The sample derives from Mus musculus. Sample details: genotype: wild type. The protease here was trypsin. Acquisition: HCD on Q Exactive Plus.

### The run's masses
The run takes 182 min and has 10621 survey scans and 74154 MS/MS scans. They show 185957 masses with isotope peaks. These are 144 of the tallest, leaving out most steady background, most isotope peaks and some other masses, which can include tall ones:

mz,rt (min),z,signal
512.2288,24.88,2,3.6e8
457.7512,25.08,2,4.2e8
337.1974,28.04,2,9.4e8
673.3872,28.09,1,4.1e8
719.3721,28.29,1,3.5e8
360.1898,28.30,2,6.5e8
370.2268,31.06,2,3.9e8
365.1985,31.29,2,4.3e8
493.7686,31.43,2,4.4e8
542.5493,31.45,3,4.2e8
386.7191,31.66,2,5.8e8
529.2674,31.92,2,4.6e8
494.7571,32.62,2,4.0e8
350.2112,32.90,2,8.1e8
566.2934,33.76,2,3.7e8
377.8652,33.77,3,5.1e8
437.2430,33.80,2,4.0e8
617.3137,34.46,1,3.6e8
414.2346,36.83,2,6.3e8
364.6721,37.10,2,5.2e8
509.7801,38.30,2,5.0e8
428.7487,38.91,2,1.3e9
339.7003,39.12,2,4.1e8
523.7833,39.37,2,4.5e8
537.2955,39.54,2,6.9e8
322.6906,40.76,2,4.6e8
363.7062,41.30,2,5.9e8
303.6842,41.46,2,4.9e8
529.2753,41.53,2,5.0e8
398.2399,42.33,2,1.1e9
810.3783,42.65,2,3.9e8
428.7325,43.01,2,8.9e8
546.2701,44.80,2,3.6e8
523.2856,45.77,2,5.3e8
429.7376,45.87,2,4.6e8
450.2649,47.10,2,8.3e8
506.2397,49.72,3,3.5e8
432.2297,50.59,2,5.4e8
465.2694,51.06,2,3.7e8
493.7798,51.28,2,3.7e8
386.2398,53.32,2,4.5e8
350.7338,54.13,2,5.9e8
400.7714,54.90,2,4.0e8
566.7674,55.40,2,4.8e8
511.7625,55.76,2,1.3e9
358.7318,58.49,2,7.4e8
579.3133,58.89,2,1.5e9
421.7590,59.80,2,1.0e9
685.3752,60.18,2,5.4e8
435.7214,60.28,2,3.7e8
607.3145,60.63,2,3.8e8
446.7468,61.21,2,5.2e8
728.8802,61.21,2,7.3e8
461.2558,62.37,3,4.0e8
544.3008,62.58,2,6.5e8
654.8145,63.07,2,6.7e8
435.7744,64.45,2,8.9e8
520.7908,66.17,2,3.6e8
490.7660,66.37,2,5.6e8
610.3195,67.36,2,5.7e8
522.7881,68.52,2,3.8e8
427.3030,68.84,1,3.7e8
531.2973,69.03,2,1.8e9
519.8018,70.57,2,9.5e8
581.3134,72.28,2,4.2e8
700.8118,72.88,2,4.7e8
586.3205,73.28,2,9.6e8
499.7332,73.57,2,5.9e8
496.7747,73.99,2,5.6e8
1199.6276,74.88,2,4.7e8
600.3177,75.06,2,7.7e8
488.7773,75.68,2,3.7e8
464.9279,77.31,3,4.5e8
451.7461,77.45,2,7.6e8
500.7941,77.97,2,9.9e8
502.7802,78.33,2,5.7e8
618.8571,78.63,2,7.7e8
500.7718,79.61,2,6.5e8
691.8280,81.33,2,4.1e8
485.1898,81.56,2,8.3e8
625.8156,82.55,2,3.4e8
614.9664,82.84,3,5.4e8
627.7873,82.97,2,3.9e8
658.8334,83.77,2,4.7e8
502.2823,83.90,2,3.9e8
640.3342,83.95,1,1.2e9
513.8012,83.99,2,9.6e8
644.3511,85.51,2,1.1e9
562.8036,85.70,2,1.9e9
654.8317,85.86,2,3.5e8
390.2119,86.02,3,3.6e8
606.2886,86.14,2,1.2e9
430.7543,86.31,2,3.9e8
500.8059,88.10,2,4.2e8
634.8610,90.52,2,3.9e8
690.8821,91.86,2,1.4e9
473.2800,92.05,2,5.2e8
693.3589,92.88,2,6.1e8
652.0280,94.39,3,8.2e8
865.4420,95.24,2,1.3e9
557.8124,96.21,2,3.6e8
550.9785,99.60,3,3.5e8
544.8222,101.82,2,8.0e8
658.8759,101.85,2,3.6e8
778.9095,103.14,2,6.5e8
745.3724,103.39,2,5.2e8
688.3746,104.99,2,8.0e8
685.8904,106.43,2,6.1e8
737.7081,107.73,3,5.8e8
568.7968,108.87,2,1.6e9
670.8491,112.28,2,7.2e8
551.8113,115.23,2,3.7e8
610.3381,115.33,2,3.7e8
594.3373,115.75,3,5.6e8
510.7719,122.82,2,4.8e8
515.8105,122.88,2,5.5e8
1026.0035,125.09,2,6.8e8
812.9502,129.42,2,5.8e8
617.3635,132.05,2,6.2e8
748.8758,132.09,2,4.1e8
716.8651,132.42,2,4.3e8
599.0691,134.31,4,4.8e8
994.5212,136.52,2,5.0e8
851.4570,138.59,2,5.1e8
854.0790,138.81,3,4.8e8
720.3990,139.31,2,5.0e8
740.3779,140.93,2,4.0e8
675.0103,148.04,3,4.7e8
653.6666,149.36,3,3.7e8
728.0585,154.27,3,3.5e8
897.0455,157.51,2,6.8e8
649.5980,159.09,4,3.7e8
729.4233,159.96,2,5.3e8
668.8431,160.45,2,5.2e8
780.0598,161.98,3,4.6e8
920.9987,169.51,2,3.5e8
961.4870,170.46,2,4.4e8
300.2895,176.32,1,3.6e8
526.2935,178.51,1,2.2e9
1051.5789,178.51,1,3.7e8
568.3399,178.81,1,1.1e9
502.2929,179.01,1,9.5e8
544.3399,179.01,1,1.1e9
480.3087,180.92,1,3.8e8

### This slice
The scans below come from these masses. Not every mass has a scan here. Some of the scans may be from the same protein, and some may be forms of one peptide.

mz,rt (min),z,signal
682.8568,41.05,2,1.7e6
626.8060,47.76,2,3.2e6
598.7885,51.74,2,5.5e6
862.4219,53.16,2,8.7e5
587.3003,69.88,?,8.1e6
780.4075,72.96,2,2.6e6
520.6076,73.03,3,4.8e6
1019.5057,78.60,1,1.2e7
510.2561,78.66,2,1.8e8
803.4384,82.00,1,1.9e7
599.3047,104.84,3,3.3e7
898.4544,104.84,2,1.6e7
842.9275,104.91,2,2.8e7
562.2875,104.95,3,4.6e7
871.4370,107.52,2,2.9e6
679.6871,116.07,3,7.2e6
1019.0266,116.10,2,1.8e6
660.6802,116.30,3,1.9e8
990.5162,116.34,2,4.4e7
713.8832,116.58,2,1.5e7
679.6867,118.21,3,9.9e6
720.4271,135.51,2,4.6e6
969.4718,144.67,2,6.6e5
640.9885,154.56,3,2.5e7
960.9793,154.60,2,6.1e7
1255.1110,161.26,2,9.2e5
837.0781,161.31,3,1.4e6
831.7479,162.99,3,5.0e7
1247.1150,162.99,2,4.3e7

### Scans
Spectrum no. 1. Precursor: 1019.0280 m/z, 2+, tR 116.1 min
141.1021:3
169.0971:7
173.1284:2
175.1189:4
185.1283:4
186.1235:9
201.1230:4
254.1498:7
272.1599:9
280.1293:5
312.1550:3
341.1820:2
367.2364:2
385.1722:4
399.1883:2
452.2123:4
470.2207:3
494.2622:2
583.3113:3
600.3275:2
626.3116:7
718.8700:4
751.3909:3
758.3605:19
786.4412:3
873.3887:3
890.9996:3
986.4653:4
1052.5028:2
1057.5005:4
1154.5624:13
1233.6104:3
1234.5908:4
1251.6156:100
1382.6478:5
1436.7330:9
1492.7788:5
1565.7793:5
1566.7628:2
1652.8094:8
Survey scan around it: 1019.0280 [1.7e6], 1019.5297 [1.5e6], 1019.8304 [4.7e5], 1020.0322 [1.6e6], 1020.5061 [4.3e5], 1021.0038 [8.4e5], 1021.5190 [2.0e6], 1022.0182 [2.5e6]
Candidate: LASLSEK[+57.0215]PPAIDWAYYR, 90%
Fragment annotation: y10 1251.62, y5 758.36, y9 1154.56, y11 1436.73, b3 272.16, y13 1652.81, b3-H2O 254.15, y10^2 626.31, int PA 169.10, y12 1565.78, y11^2 718.87, y1 175.12, b2 185.13, y7 986.47, y8 1057.50, y10-NH3 1234.59, int SL 201.12, y6 873.39, b7 786.44, y10-H2O 1233.61, b6-H2O 583.31, int PA-CO 141.10, int PPAID 494.26, int SL-CO 173.13, b4-H2O 367.24

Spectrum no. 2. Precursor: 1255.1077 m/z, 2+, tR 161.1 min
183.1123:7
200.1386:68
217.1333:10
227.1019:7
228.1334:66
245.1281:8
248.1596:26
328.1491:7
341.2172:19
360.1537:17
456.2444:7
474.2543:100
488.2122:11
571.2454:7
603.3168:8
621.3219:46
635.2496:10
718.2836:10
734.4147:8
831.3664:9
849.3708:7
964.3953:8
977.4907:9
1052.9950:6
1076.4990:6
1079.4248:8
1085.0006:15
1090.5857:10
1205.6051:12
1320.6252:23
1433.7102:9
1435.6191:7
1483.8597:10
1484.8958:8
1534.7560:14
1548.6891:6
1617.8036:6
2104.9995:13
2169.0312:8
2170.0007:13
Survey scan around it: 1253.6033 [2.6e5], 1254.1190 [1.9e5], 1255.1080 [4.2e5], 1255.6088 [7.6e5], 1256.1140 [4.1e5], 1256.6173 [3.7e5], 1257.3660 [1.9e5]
Candidate: NIIPFDQM[+15.9949]TIDDLNEIFPETK, 99%
Fragment annotation: y4 474.25, a2 200.14, b2 228.13, y5 621.32, y2 248.16, y11 1320.63, b3 341.22, int PFD 360.15, y18^2 1085.00, y13 1534.76, y18-CH4SO 2105.00, y10 1205.61, int PFDQ 488.21, int PFDQM[+15.9949] 635.25, y9 1090.59, int PF-CO 217.13, y12 1433.71, y8 977.49, int PF 245.13, y4-H2O 456.24, int PE 227.10, int PET 328.15, y14-CH4SO 1617.80, b9 1076.50

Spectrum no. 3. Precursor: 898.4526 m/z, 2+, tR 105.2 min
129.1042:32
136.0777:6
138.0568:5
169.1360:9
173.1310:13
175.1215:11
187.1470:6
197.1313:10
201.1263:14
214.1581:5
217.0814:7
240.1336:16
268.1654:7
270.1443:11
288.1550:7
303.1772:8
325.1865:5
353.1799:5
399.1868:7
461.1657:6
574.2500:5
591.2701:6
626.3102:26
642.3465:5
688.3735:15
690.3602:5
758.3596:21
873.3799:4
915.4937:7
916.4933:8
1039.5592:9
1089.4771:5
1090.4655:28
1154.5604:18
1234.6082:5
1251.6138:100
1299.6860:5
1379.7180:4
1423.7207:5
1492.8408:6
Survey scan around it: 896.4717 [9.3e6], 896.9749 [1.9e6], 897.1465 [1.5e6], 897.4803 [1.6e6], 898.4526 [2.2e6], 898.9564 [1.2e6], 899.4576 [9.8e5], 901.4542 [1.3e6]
Compared with scan 1, the neutral mass is about 241.15 Da lighter. Recurring here: scan 1's y1, y5, y6, y9, y10 and y10^2.
Candidate: SLSEKPPAIDWAYYR, 99%
Fragment annotation: y10 1251.61, y10^2 626.31, y5 758.36, y9 1154.56, b2 201.13, a2 173.13, b3-H2O 270.14, y1 175.12, b4-H2O 399.19, int SE 217.08, b3 288.16, imm(Y) 136.08, y11^2 690.36, y10-NH3 1234.61, b6 642.35, y11 1379.72, y6 873.38

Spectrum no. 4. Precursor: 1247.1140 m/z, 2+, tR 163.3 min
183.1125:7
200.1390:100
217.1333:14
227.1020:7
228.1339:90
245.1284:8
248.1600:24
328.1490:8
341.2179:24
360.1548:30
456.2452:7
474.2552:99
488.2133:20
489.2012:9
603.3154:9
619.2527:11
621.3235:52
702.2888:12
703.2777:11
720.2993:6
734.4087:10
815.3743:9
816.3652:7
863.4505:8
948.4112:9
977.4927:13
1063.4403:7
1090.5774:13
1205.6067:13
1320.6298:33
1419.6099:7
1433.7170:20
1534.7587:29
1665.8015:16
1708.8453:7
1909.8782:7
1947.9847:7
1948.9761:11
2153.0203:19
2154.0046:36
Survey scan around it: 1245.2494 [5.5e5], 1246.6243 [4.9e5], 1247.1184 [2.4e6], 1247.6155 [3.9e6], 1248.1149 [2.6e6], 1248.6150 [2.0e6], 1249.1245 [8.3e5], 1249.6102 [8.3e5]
Relative to scan 2, the neutral mass is about 15.99 Da lighter. The peaks in common include that scan's y4, y5, y8, y9, y10, y11, y12 and y13.
Candidate: NIIPFDQMTIDDLNEIFPETK, 99%
Fragment annotation: a2 200.14, y4 474.26, b2 228.13, y5 621.32, y11 1320.63, int PFD 360.15, y13 1534.76, y2 248.16, b3 341.22, int PFDQ 488.21, y12 1433.72, y18 2153.02, y14 1665.80, int PF-CO 217.13, y9 1090.58, y10 1205.61, y8 977.49, int PFDQM 619.25, y6 734.41, int PF 245.13, int PET 328.15, y7 863.45, y4-H2O 456.25, int PE 227.10, int PFDQMT 720.30

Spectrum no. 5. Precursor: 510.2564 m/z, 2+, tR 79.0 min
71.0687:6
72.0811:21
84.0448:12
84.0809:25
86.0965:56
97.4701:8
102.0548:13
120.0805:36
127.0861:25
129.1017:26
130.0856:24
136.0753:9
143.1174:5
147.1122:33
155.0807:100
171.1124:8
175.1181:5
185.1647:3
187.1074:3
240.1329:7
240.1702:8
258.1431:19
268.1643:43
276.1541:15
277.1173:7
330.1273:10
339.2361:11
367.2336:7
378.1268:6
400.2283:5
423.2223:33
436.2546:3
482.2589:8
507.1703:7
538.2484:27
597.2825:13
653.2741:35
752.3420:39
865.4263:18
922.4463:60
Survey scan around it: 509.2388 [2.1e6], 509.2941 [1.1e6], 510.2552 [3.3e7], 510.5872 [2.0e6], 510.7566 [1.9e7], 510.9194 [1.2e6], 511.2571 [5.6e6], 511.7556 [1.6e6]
Candidate: PGLVDDFEK, 99%
Fragment annotation: b2 155.08, y8 922.45, imm(L/I) 86.10, b3 268.16, y6 752.34, imm(F) 120.08, y5 653.27, y1 147.11, y3 423.22, y4 538.25, y1-H2O 129.10, imm(K-NH3) 84.08, a2 127.09, y1-NH3 130.09, imm(V) 72.08, y2-H2O 258.14, y7 865.43, y2 276.15, imm(E) 102.05, b6 597.28, imm(E-H2O) 84.04, a4 339.24, int VDD 330.13, a3 240.17, int GL 171.11, b5 482.26, int FE 277.12, b4 367.23, int DDFE 507.17, int DDF 378.13, int GL-CO 143.12

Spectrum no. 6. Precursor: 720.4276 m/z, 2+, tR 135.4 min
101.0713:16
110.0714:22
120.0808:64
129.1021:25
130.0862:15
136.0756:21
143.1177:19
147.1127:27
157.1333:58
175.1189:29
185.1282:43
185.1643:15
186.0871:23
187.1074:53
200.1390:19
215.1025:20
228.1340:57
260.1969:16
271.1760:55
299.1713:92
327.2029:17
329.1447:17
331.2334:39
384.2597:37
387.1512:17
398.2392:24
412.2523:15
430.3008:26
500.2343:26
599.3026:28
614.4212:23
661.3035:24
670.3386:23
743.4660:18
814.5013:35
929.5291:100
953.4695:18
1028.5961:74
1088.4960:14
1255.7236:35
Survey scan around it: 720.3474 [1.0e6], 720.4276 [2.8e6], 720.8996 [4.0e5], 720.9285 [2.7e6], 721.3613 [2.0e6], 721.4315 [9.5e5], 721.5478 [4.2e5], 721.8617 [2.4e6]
Candidate: LQGLREAQRQIK, 85% or anything else, 15%
Fragment annotation: b3 299.17, y8 1028.60, a3 271.18, a4 384.26, y1 147.11, y1-H2O 129.10, int EAQ 329.14, y2 260.20, imm(Q) 101.07, b4 412.25, y1-NH3 130.09

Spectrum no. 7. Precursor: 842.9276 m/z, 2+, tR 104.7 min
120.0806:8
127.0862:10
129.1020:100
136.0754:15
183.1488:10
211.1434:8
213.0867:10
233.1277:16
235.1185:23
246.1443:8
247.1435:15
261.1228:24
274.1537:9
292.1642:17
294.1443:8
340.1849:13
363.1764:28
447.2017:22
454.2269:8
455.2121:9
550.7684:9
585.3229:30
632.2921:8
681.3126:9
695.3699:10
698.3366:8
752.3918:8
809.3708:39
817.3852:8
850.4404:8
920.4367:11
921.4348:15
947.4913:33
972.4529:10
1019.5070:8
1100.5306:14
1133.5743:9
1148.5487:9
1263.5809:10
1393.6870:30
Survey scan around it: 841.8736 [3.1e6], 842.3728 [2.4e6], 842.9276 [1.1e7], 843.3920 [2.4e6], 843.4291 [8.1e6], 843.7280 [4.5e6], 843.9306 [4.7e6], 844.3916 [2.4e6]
Candidate: KYPYWPHQPIENL, 99%
Fragment annotation: int PYWPHQ 809.37, y8 947.49, y11 1393.69, y5 585.32, int PHQ 363.18, int PYW 447.20, b2 292.16, imm(Y) 136.08, b8 1100.53, int PIE 340.18, y6-H2O 695.37, y9 1133.57, b2-H2O 274.15, int PYWPH 681.31, b8^2 550.77, y2 246.14, y7 850.44, int PIEN 454.23

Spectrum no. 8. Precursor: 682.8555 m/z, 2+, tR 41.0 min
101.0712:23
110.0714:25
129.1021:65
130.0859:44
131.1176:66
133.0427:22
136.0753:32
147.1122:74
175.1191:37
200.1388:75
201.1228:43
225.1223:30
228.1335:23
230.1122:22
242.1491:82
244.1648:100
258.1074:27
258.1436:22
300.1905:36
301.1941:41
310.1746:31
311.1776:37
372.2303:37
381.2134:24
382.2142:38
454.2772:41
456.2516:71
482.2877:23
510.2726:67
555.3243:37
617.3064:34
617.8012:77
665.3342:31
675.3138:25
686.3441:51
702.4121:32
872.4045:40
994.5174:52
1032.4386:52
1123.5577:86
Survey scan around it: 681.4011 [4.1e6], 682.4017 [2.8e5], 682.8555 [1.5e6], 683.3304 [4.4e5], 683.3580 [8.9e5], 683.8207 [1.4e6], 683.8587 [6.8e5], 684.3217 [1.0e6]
Candidate: IQEYEK[+57.0215]QLEK, 40% or anything else, 60%
Fragment annotation: y8 1123.56, b2 242.15, y9-NH3^2 617.80, y1 147.11, y1-H2O 129.10, y7 994.52, y1-NH3 130.09, y9-H2O^2 617.31, y5 702.41, imm(Y) 136.08, b2-NH3 225.12, imm(Q) 101.07, y2-H2O 258.14

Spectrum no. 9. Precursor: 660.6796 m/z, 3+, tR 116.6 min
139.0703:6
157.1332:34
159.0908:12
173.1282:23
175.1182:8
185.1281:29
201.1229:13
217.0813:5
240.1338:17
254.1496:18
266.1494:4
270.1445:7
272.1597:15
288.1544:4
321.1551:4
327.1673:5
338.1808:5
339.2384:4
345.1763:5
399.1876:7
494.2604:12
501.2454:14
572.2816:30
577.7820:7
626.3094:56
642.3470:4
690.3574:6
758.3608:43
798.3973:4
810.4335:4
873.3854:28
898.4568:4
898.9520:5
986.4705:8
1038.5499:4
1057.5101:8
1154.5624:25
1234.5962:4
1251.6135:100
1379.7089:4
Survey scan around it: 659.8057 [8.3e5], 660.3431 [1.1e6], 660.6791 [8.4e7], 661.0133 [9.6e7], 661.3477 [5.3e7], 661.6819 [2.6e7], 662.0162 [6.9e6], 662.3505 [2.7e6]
Against scan 1, this peptide measures about 57.02 Da lighter. The peaks in common include scan 1's y1, y5, y6, y7, y8, y9, y10 and y10^2. Shifted by that mass, divided by the ion's charge: scan 1's y11 to 1379.71, y11^2 to 690.36.
Candidate: LASLSEKPPAIDWAYYR, 99%
Fragment annotation: y10 1251.61, y10^2 626.31, y5 758.36, a2 157.13, y4 572.28, b2 185.13, y6 873.39, y9 1154.56, int SL-CO 173.13, b3-H2O 254.15, b3 272.16, y3 501.25, int SL 201.12, imm(W) 159.09, int PPAID 494.26, y7 986.47, y8 1057.51, y1 175.12, y9^2 577.78, int SLS-H2O 270.14, y11^2 690.36, int SEK 345.18, int SEK-H2O 327.17, y15^2+i 898.95, y2 338.18, int SE 217.08, y2-NH3 321.16, y10-NH3 1234.60, int SLS 288.15, y15^2 898.46, y13^2 798.40, y11 1379.71, int PPA 266.15

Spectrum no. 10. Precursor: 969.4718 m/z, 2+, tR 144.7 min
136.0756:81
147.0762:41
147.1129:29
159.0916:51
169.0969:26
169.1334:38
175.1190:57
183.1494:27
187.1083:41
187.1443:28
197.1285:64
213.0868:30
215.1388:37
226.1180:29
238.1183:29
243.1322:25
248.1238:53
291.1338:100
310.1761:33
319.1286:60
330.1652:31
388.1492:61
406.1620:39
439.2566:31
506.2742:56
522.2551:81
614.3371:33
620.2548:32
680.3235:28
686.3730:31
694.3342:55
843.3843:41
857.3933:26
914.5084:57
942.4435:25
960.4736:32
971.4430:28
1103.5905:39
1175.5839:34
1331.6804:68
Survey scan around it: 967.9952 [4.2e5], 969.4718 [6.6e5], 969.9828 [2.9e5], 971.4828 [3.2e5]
Candidate: none found

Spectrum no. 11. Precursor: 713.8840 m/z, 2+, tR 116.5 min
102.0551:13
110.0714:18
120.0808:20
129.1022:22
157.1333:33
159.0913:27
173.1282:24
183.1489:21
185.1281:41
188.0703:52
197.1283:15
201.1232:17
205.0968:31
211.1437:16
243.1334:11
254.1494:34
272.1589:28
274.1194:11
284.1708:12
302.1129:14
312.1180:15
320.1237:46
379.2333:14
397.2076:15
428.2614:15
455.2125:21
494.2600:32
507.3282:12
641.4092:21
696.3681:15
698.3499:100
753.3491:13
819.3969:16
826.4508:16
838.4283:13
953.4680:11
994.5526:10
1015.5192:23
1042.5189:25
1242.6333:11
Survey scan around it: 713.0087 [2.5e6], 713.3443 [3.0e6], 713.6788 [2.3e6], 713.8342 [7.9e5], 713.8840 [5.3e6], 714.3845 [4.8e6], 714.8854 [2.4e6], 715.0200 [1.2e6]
Against scan 9, the neutral mass is about 553.26 Da lighter. Recurring here: scan 9's b2 and b3. Shifted by that mass: that scan's y5 to 205.10 (y1 here), y6 to 320.12 (y2 here), y10 to 698.35 (y6 here).
Candidate: LASLSEKPPAIDW, 99%
Fragment annotation: y6 698.35, y2 320.12, b2 185.13, b3-H2O 254.15, a2 157.13, int PPAID 494.26, y1 205.10, b3 272.16, imm(W) 159.09, y9 1042.52, int SL-CO 173.13, int SL 201.12, int PAID 397.21, y2-H2O 302.11, int PPAI 379.23, imm(E) 102.06, y11 1242.63, b10 994.55

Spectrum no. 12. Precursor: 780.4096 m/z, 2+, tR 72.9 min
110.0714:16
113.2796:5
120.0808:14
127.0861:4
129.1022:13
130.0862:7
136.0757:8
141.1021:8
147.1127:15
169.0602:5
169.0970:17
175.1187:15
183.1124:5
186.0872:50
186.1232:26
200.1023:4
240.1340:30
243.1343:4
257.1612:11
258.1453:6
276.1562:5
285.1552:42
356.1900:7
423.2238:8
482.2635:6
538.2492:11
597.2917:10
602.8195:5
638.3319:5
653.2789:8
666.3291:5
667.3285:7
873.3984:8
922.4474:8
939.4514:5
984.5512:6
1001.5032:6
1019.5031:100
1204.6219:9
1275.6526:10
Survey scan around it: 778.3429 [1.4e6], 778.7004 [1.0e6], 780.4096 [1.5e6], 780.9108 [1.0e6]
Compared with scan 5, the neutral mass is about 540.31 Da heavier. The peaks in common include scan 5's y1, y2, y3, y4, y5 and y8.
Candidate: ANVAK[+57.0215]PGLVDDFEK, 90%
Fragment annotation: y9 1019.50, b2 186.09, b3 285.16, y1 147.11, imm(F) 120.08, y1-H2O 129.10, a3 257.16, y4 538.25, y11 1275.65, int PGLVDD 597.29, y10 1204.62, y5 653.28, y8 922.45, y3 423.22, b4 356.19, y1-NH3 130.09, y9-H2O 1001.50, int PGLVD 482.26, y2-H2O 258.15, y11^2 638.33, y10^2 602.82, b2-NH3 169.06, y2 276.16

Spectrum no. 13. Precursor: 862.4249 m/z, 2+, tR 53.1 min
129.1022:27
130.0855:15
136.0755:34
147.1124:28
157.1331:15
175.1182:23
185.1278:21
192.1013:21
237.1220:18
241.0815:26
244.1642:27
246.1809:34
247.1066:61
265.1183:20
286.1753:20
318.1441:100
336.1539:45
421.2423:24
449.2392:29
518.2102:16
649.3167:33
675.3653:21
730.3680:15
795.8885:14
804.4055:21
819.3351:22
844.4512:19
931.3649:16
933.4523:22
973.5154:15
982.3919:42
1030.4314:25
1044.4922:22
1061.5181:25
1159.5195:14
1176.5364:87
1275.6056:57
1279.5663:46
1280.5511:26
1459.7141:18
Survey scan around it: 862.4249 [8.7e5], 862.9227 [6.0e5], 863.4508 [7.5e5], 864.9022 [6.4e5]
Candidate: YTALVDQEEK[+57.0215]EDVK, 55% or YTALVDQEEKED[+57.0215]VK, 10% or YTALVDQEEKE[+57.0215]DVK, 10% or anything else, 25%
The peaks do not settle the modification site.
Fragment annotation (first sequence): b3-H2O 318.14, y9 1176.54, b2-H2O 247.11, y10 1275.61, b3 336.15, y2 246.18, imm(Y) 136.08, b4 449.24, y1 147.11, y1-H2O 129.10, y8 1061.52, a4 421.24, y8-NH3 1044.49, y7 933.45, y6 804.41, int AL 185.13, y5 675.37, b2 265.12, int TAL 286.18, y12 1459.71, a2 237.12, y12^2 730.37, y1-NH3 130.09, int AL-CO 157.13, y9-NH3 1159.52

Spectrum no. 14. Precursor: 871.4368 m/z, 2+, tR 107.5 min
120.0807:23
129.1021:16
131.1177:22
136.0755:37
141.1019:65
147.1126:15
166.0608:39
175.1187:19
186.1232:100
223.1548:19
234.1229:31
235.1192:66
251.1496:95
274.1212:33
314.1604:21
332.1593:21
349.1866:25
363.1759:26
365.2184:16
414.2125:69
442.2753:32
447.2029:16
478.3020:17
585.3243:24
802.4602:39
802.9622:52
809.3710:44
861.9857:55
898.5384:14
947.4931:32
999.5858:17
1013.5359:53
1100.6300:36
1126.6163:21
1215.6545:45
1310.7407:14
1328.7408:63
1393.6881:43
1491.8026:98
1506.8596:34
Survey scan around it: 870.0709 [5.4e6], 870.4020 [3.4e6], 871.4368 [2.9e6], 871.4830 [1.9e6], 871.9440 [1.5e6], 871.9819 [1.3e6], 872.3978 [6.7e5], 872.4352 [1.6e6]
Candidate: K[+57.0215]YPYWPHQPIENL, 25% or [+57.0215]-KYPYWPHQPIENL, 10% or anything else, 65%
The peaks do not settle the modification site.
Fragment annotation (first sequence): y11 1393.69, imm(Y) 136.08, y8 947.49, b2 349.19, y5 585.32, b2-NH3 332.16

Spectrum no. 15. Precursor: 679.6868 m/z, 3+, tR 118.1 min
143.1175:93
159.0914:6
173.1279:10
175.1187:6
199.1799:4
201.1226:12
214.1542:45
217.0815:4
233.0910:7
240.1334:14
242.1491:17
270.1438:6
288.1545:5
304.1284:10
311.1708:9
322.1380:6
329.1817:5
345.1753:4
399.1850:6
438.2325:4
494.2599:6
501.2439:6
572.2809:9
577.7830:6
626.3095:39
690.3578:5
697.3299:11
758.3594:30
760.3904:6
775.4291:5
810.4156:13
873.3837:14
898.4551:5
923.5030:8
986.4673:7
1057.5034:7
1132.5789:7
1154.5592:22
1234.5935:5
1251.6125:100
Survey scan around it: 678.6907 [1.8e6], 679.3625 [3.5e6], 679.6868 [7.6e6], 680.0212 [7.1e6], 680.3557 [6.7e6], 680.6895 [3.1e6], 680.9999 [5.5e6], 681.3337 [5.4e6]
The same neutral mass as scan 1, in a different charge state, but 2 min later. A modification may sit on another residue here, which would move the fragments between the two sites. Shared peaks include that scan's y1, y5, y6, y7, y8, y9, y10 and y10^2.
Candidate: [+57.0215]-LASLSEKPPAIDWAYYR, 70% or anything else, 30%
Fragment annotation: y10 1251.61, a1 143.12, a2 214.15, y10^2 626.31, y5 758.36, y9 1154.56, b2 242.15, y6 873.38, int SL 201.12, int SL-CO 173.13, y4 572.28, b3-H2O 311.17, y7 986.47, y8 1057.50, imm(W) 159.09, y9^2 577.78, int SLS-H2O 270.14, y3 501.24, b14-NH3^2 760.39, y1 175.12, int PPAID 494.26, b3 329.18, y15^2 898.46, y11^2 690.36, int SLS 288.15, y10-NH3 1234.59, int SE 217.08, int SEK 345.18

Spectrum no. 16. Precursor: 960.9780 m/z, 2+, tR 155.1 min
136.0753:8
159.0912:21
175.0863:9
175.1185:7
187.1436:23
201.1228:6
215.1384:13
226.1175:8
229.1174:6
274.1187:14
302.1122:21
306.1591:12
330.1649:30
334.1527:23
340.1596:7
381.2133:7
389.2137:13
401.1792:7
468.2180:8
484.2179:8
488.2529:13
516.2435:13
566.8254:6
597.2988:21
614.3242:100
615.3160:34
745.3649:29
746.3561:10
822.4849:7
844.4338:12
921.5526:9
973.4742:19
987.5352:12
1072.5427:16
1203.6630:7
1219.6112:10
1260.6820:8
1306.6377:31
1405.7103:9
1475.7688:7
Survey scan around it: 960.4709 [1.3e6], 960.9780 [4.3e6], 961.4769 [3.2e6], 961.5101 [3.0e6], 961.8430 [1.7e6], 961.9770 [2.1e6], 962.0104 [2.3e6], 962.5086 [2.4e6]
Candidate: TIDWVSFVEVMPQNQK, 99%
Fragment annotation: y5 614.32, b5 615.32, y11 1306.64, b3 330.16, y6 745.36, a2 187.14, int DW 302.11, imm(W) 159.09, b5-H2O 597.30, y8 973.47, y9 1072.54, int DW-CO 274.12, b2 215.14, b4 516.24, a4 488.25, y3 389.21, y7 844.43, y10 1219.61, y12 1405.71, int PQNQ 468.22, int PQ 226.12, int PQN 340.16, int DWV 401.18, int ID-CO 201.12, int ID 229.12

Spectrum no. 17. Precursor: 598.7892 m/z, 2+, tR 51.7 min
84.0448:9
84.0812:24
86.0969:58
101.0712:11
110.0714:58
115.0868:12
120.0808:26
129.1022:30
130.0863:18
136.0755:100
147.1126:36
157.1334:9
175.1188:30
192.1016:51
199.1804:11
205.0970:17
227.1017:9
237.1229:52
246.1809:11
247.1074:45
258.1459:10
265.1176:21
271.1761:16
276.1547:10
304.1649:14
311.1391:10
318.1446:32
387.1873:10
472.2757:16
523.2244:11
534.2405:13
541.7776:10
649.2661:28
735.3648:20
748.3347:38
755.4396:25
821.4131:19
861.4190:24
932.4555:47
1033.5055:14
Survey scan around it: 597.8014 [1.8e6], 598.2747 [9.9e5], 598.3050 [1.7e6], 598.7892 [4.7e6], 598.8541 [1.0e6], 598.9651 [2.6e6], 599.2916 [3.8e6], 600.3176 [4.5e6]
Candidate: YTALVDQ[+0.9840]EEK, 99%
Fragment annotation: imm(Y) 136.08, imm(L/I) 86.10, a2 237.12, y8 932.46, b2-H2O 247.11, y6 748.33, y1 147.11, b3-H2O 318.14, y1-H2O 129.10, y5 649.27, imm(K-NH3) 84.08, y7 861.42, b2 265.12, y1-NH3 130.09, y9 1033.51, y4 534.24, y3-H2O 387.19, y2 276.15, y2-H2O 258.15, imm(E-H2O) 84.04

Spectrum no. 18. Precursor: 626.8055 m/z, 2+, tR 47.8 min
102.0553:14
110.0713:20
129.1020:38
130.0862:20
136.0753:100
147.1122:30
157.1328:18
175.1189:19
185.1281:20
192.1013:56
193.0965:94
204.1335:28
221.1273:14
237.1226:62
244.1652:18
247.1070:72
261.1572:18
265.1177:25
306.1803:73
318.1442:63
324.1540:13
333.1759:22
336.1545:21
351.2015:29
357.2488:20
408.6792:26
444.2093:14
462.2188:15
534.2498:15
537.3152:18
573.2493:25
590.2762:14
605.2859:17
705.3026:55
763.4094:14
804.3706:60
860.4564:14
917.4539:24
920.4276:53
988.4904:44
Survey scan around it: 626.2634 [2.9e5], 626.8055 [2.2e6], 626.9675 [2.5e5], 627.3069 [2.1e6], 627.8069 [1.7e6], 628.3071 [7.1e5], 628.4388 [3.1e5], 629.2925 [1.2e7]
Compared with scan 17, this peptide measures about 56.03 Da heavier. Shared peaks include scan 17's b2 and y1. Moved by the same mass: scan 17's y4 to 590.28, y5 to 705.30, y6 to 804.37, y7 to 917.45, y8 to 988.49.
Candidate: YTALVDQEE[+57.0215]K, 70% or anything else, 30%
Fragment annotation: imm(Y) 136.08, b2-H2O 247.11, b3-H2O 318.14, a2 237.12, y6 804.37, y5 705.30, b8 920.43, y8 988.49, y1-H2O 129.10, y1 147.11, b2 265.12, y4-NH3 573.25, y7 917.45, y2 333.18, b3 336.15, y1-NH3 130.09, int AL 185.13, int AL-CO 157.13, y3 462.22, imm(E) 102.06, y3-H2O 444.21, y4 590.28

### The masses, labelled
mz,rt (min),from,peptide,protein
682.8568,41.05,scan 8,IQEYEK[+57.0215]QLEK (only a guess),"Atp5pd, if the peptide is right"
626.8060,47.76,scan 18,YTALVDQEE[+57.0215]K (uncertain),"Atp5pd, if the peptide is right"
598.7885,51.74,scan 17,YTALVDQ[+0.9840]EEK,Atp5pd
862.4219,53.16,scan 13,YTALVDQEEK[+57.0215]EDVK (uncertain),"Atp5pd, if the peptide is right"
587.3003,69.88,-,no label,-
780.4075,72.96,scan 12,ANVAK[+57.0215]PGLVDDFEK,Atp5pd
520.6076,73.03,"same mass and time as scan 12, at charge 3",ANVAK[+57.0215]PGLVDDFEK,Atp5pd
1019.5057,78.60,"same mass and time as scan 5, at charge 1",PGLVDDFEK,Atp5pd
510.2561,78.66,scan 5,PGLVDDFEK,Atp5pd
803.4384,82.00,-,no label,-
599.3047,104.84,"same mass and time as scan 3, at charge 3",SLSEKPPAIDWAYYR,Atp5pd
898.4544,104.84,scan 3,SLSEKPPAIDWAYYR,Atp5pd
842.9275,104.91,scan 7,KYPYWPHQPIENL,Atp5pd
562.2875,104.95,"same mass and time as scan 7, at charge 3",KYPYWPHQPIENL,Atp5pd
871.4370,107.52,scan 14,K[+57.0215]YPYWPHQPIENL (only a guess),"Atp5pd, if the peptide is right"
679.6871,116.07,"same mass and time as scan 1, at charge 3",LASLSEK[+57.0215]PPAIDWAYYR,Atp5pd
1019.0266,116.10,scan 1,LASLSEK[+57.0215]PPAIDWAYYR,Atp5pd
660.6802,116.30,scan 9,LASLSEKPPAIDWAYYR,Atp5pd
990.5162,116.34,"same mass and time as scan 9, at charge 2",LASLSEKPPAIDWAYYR,Atp5pd
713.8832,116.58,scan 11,LASLSEKPPAIDW,Atp5pd
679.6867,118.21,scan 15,[+57.0215]-LASLSEKPPAIDWAYYR (uncertain),"Atp5pd, if the peptide is right"
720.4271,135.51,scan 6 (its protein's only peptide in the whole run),LQGLREAQRQIK,Crlf3 (rests on one peptide)
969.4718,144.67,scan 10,no label,-
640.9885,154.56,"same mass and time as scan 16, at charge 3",TIDWVSFVEVMPQNQK,Atp5pd
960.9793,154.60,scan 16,TIDWVSFVEVMPQNQK,Atp5pd
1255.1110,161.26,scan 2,NIIPFDQM[+15.9949]TIDDLNEIFPETK,Atp5pd
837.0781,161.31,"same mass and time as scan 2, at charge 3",NIIPFDQM[+15.9949]TIDDLNEIFPETK,Atp5pd
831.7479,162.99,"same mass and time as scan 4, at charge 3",NIIPFDQMTIDDLNEIFPETK,Atp5pd
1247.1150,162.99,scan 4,NIIPFDQMTIDDLNEIFPETK,Atp5pd

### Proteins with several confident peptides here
- Scans 1, 2, 3, 4, 5, 7, 9, 11, 12, 16 and 17: 9 peptides of ATP synthase peripheral stalk subunit d, mitochondrial (Atp5pd, Q9DCX2). These scans cover residues 10-25, 42-72, 86-95, 124-144 and 149-161 of its 161 residues. Scans 8, 13, 14, 15 and 18 may belong here too.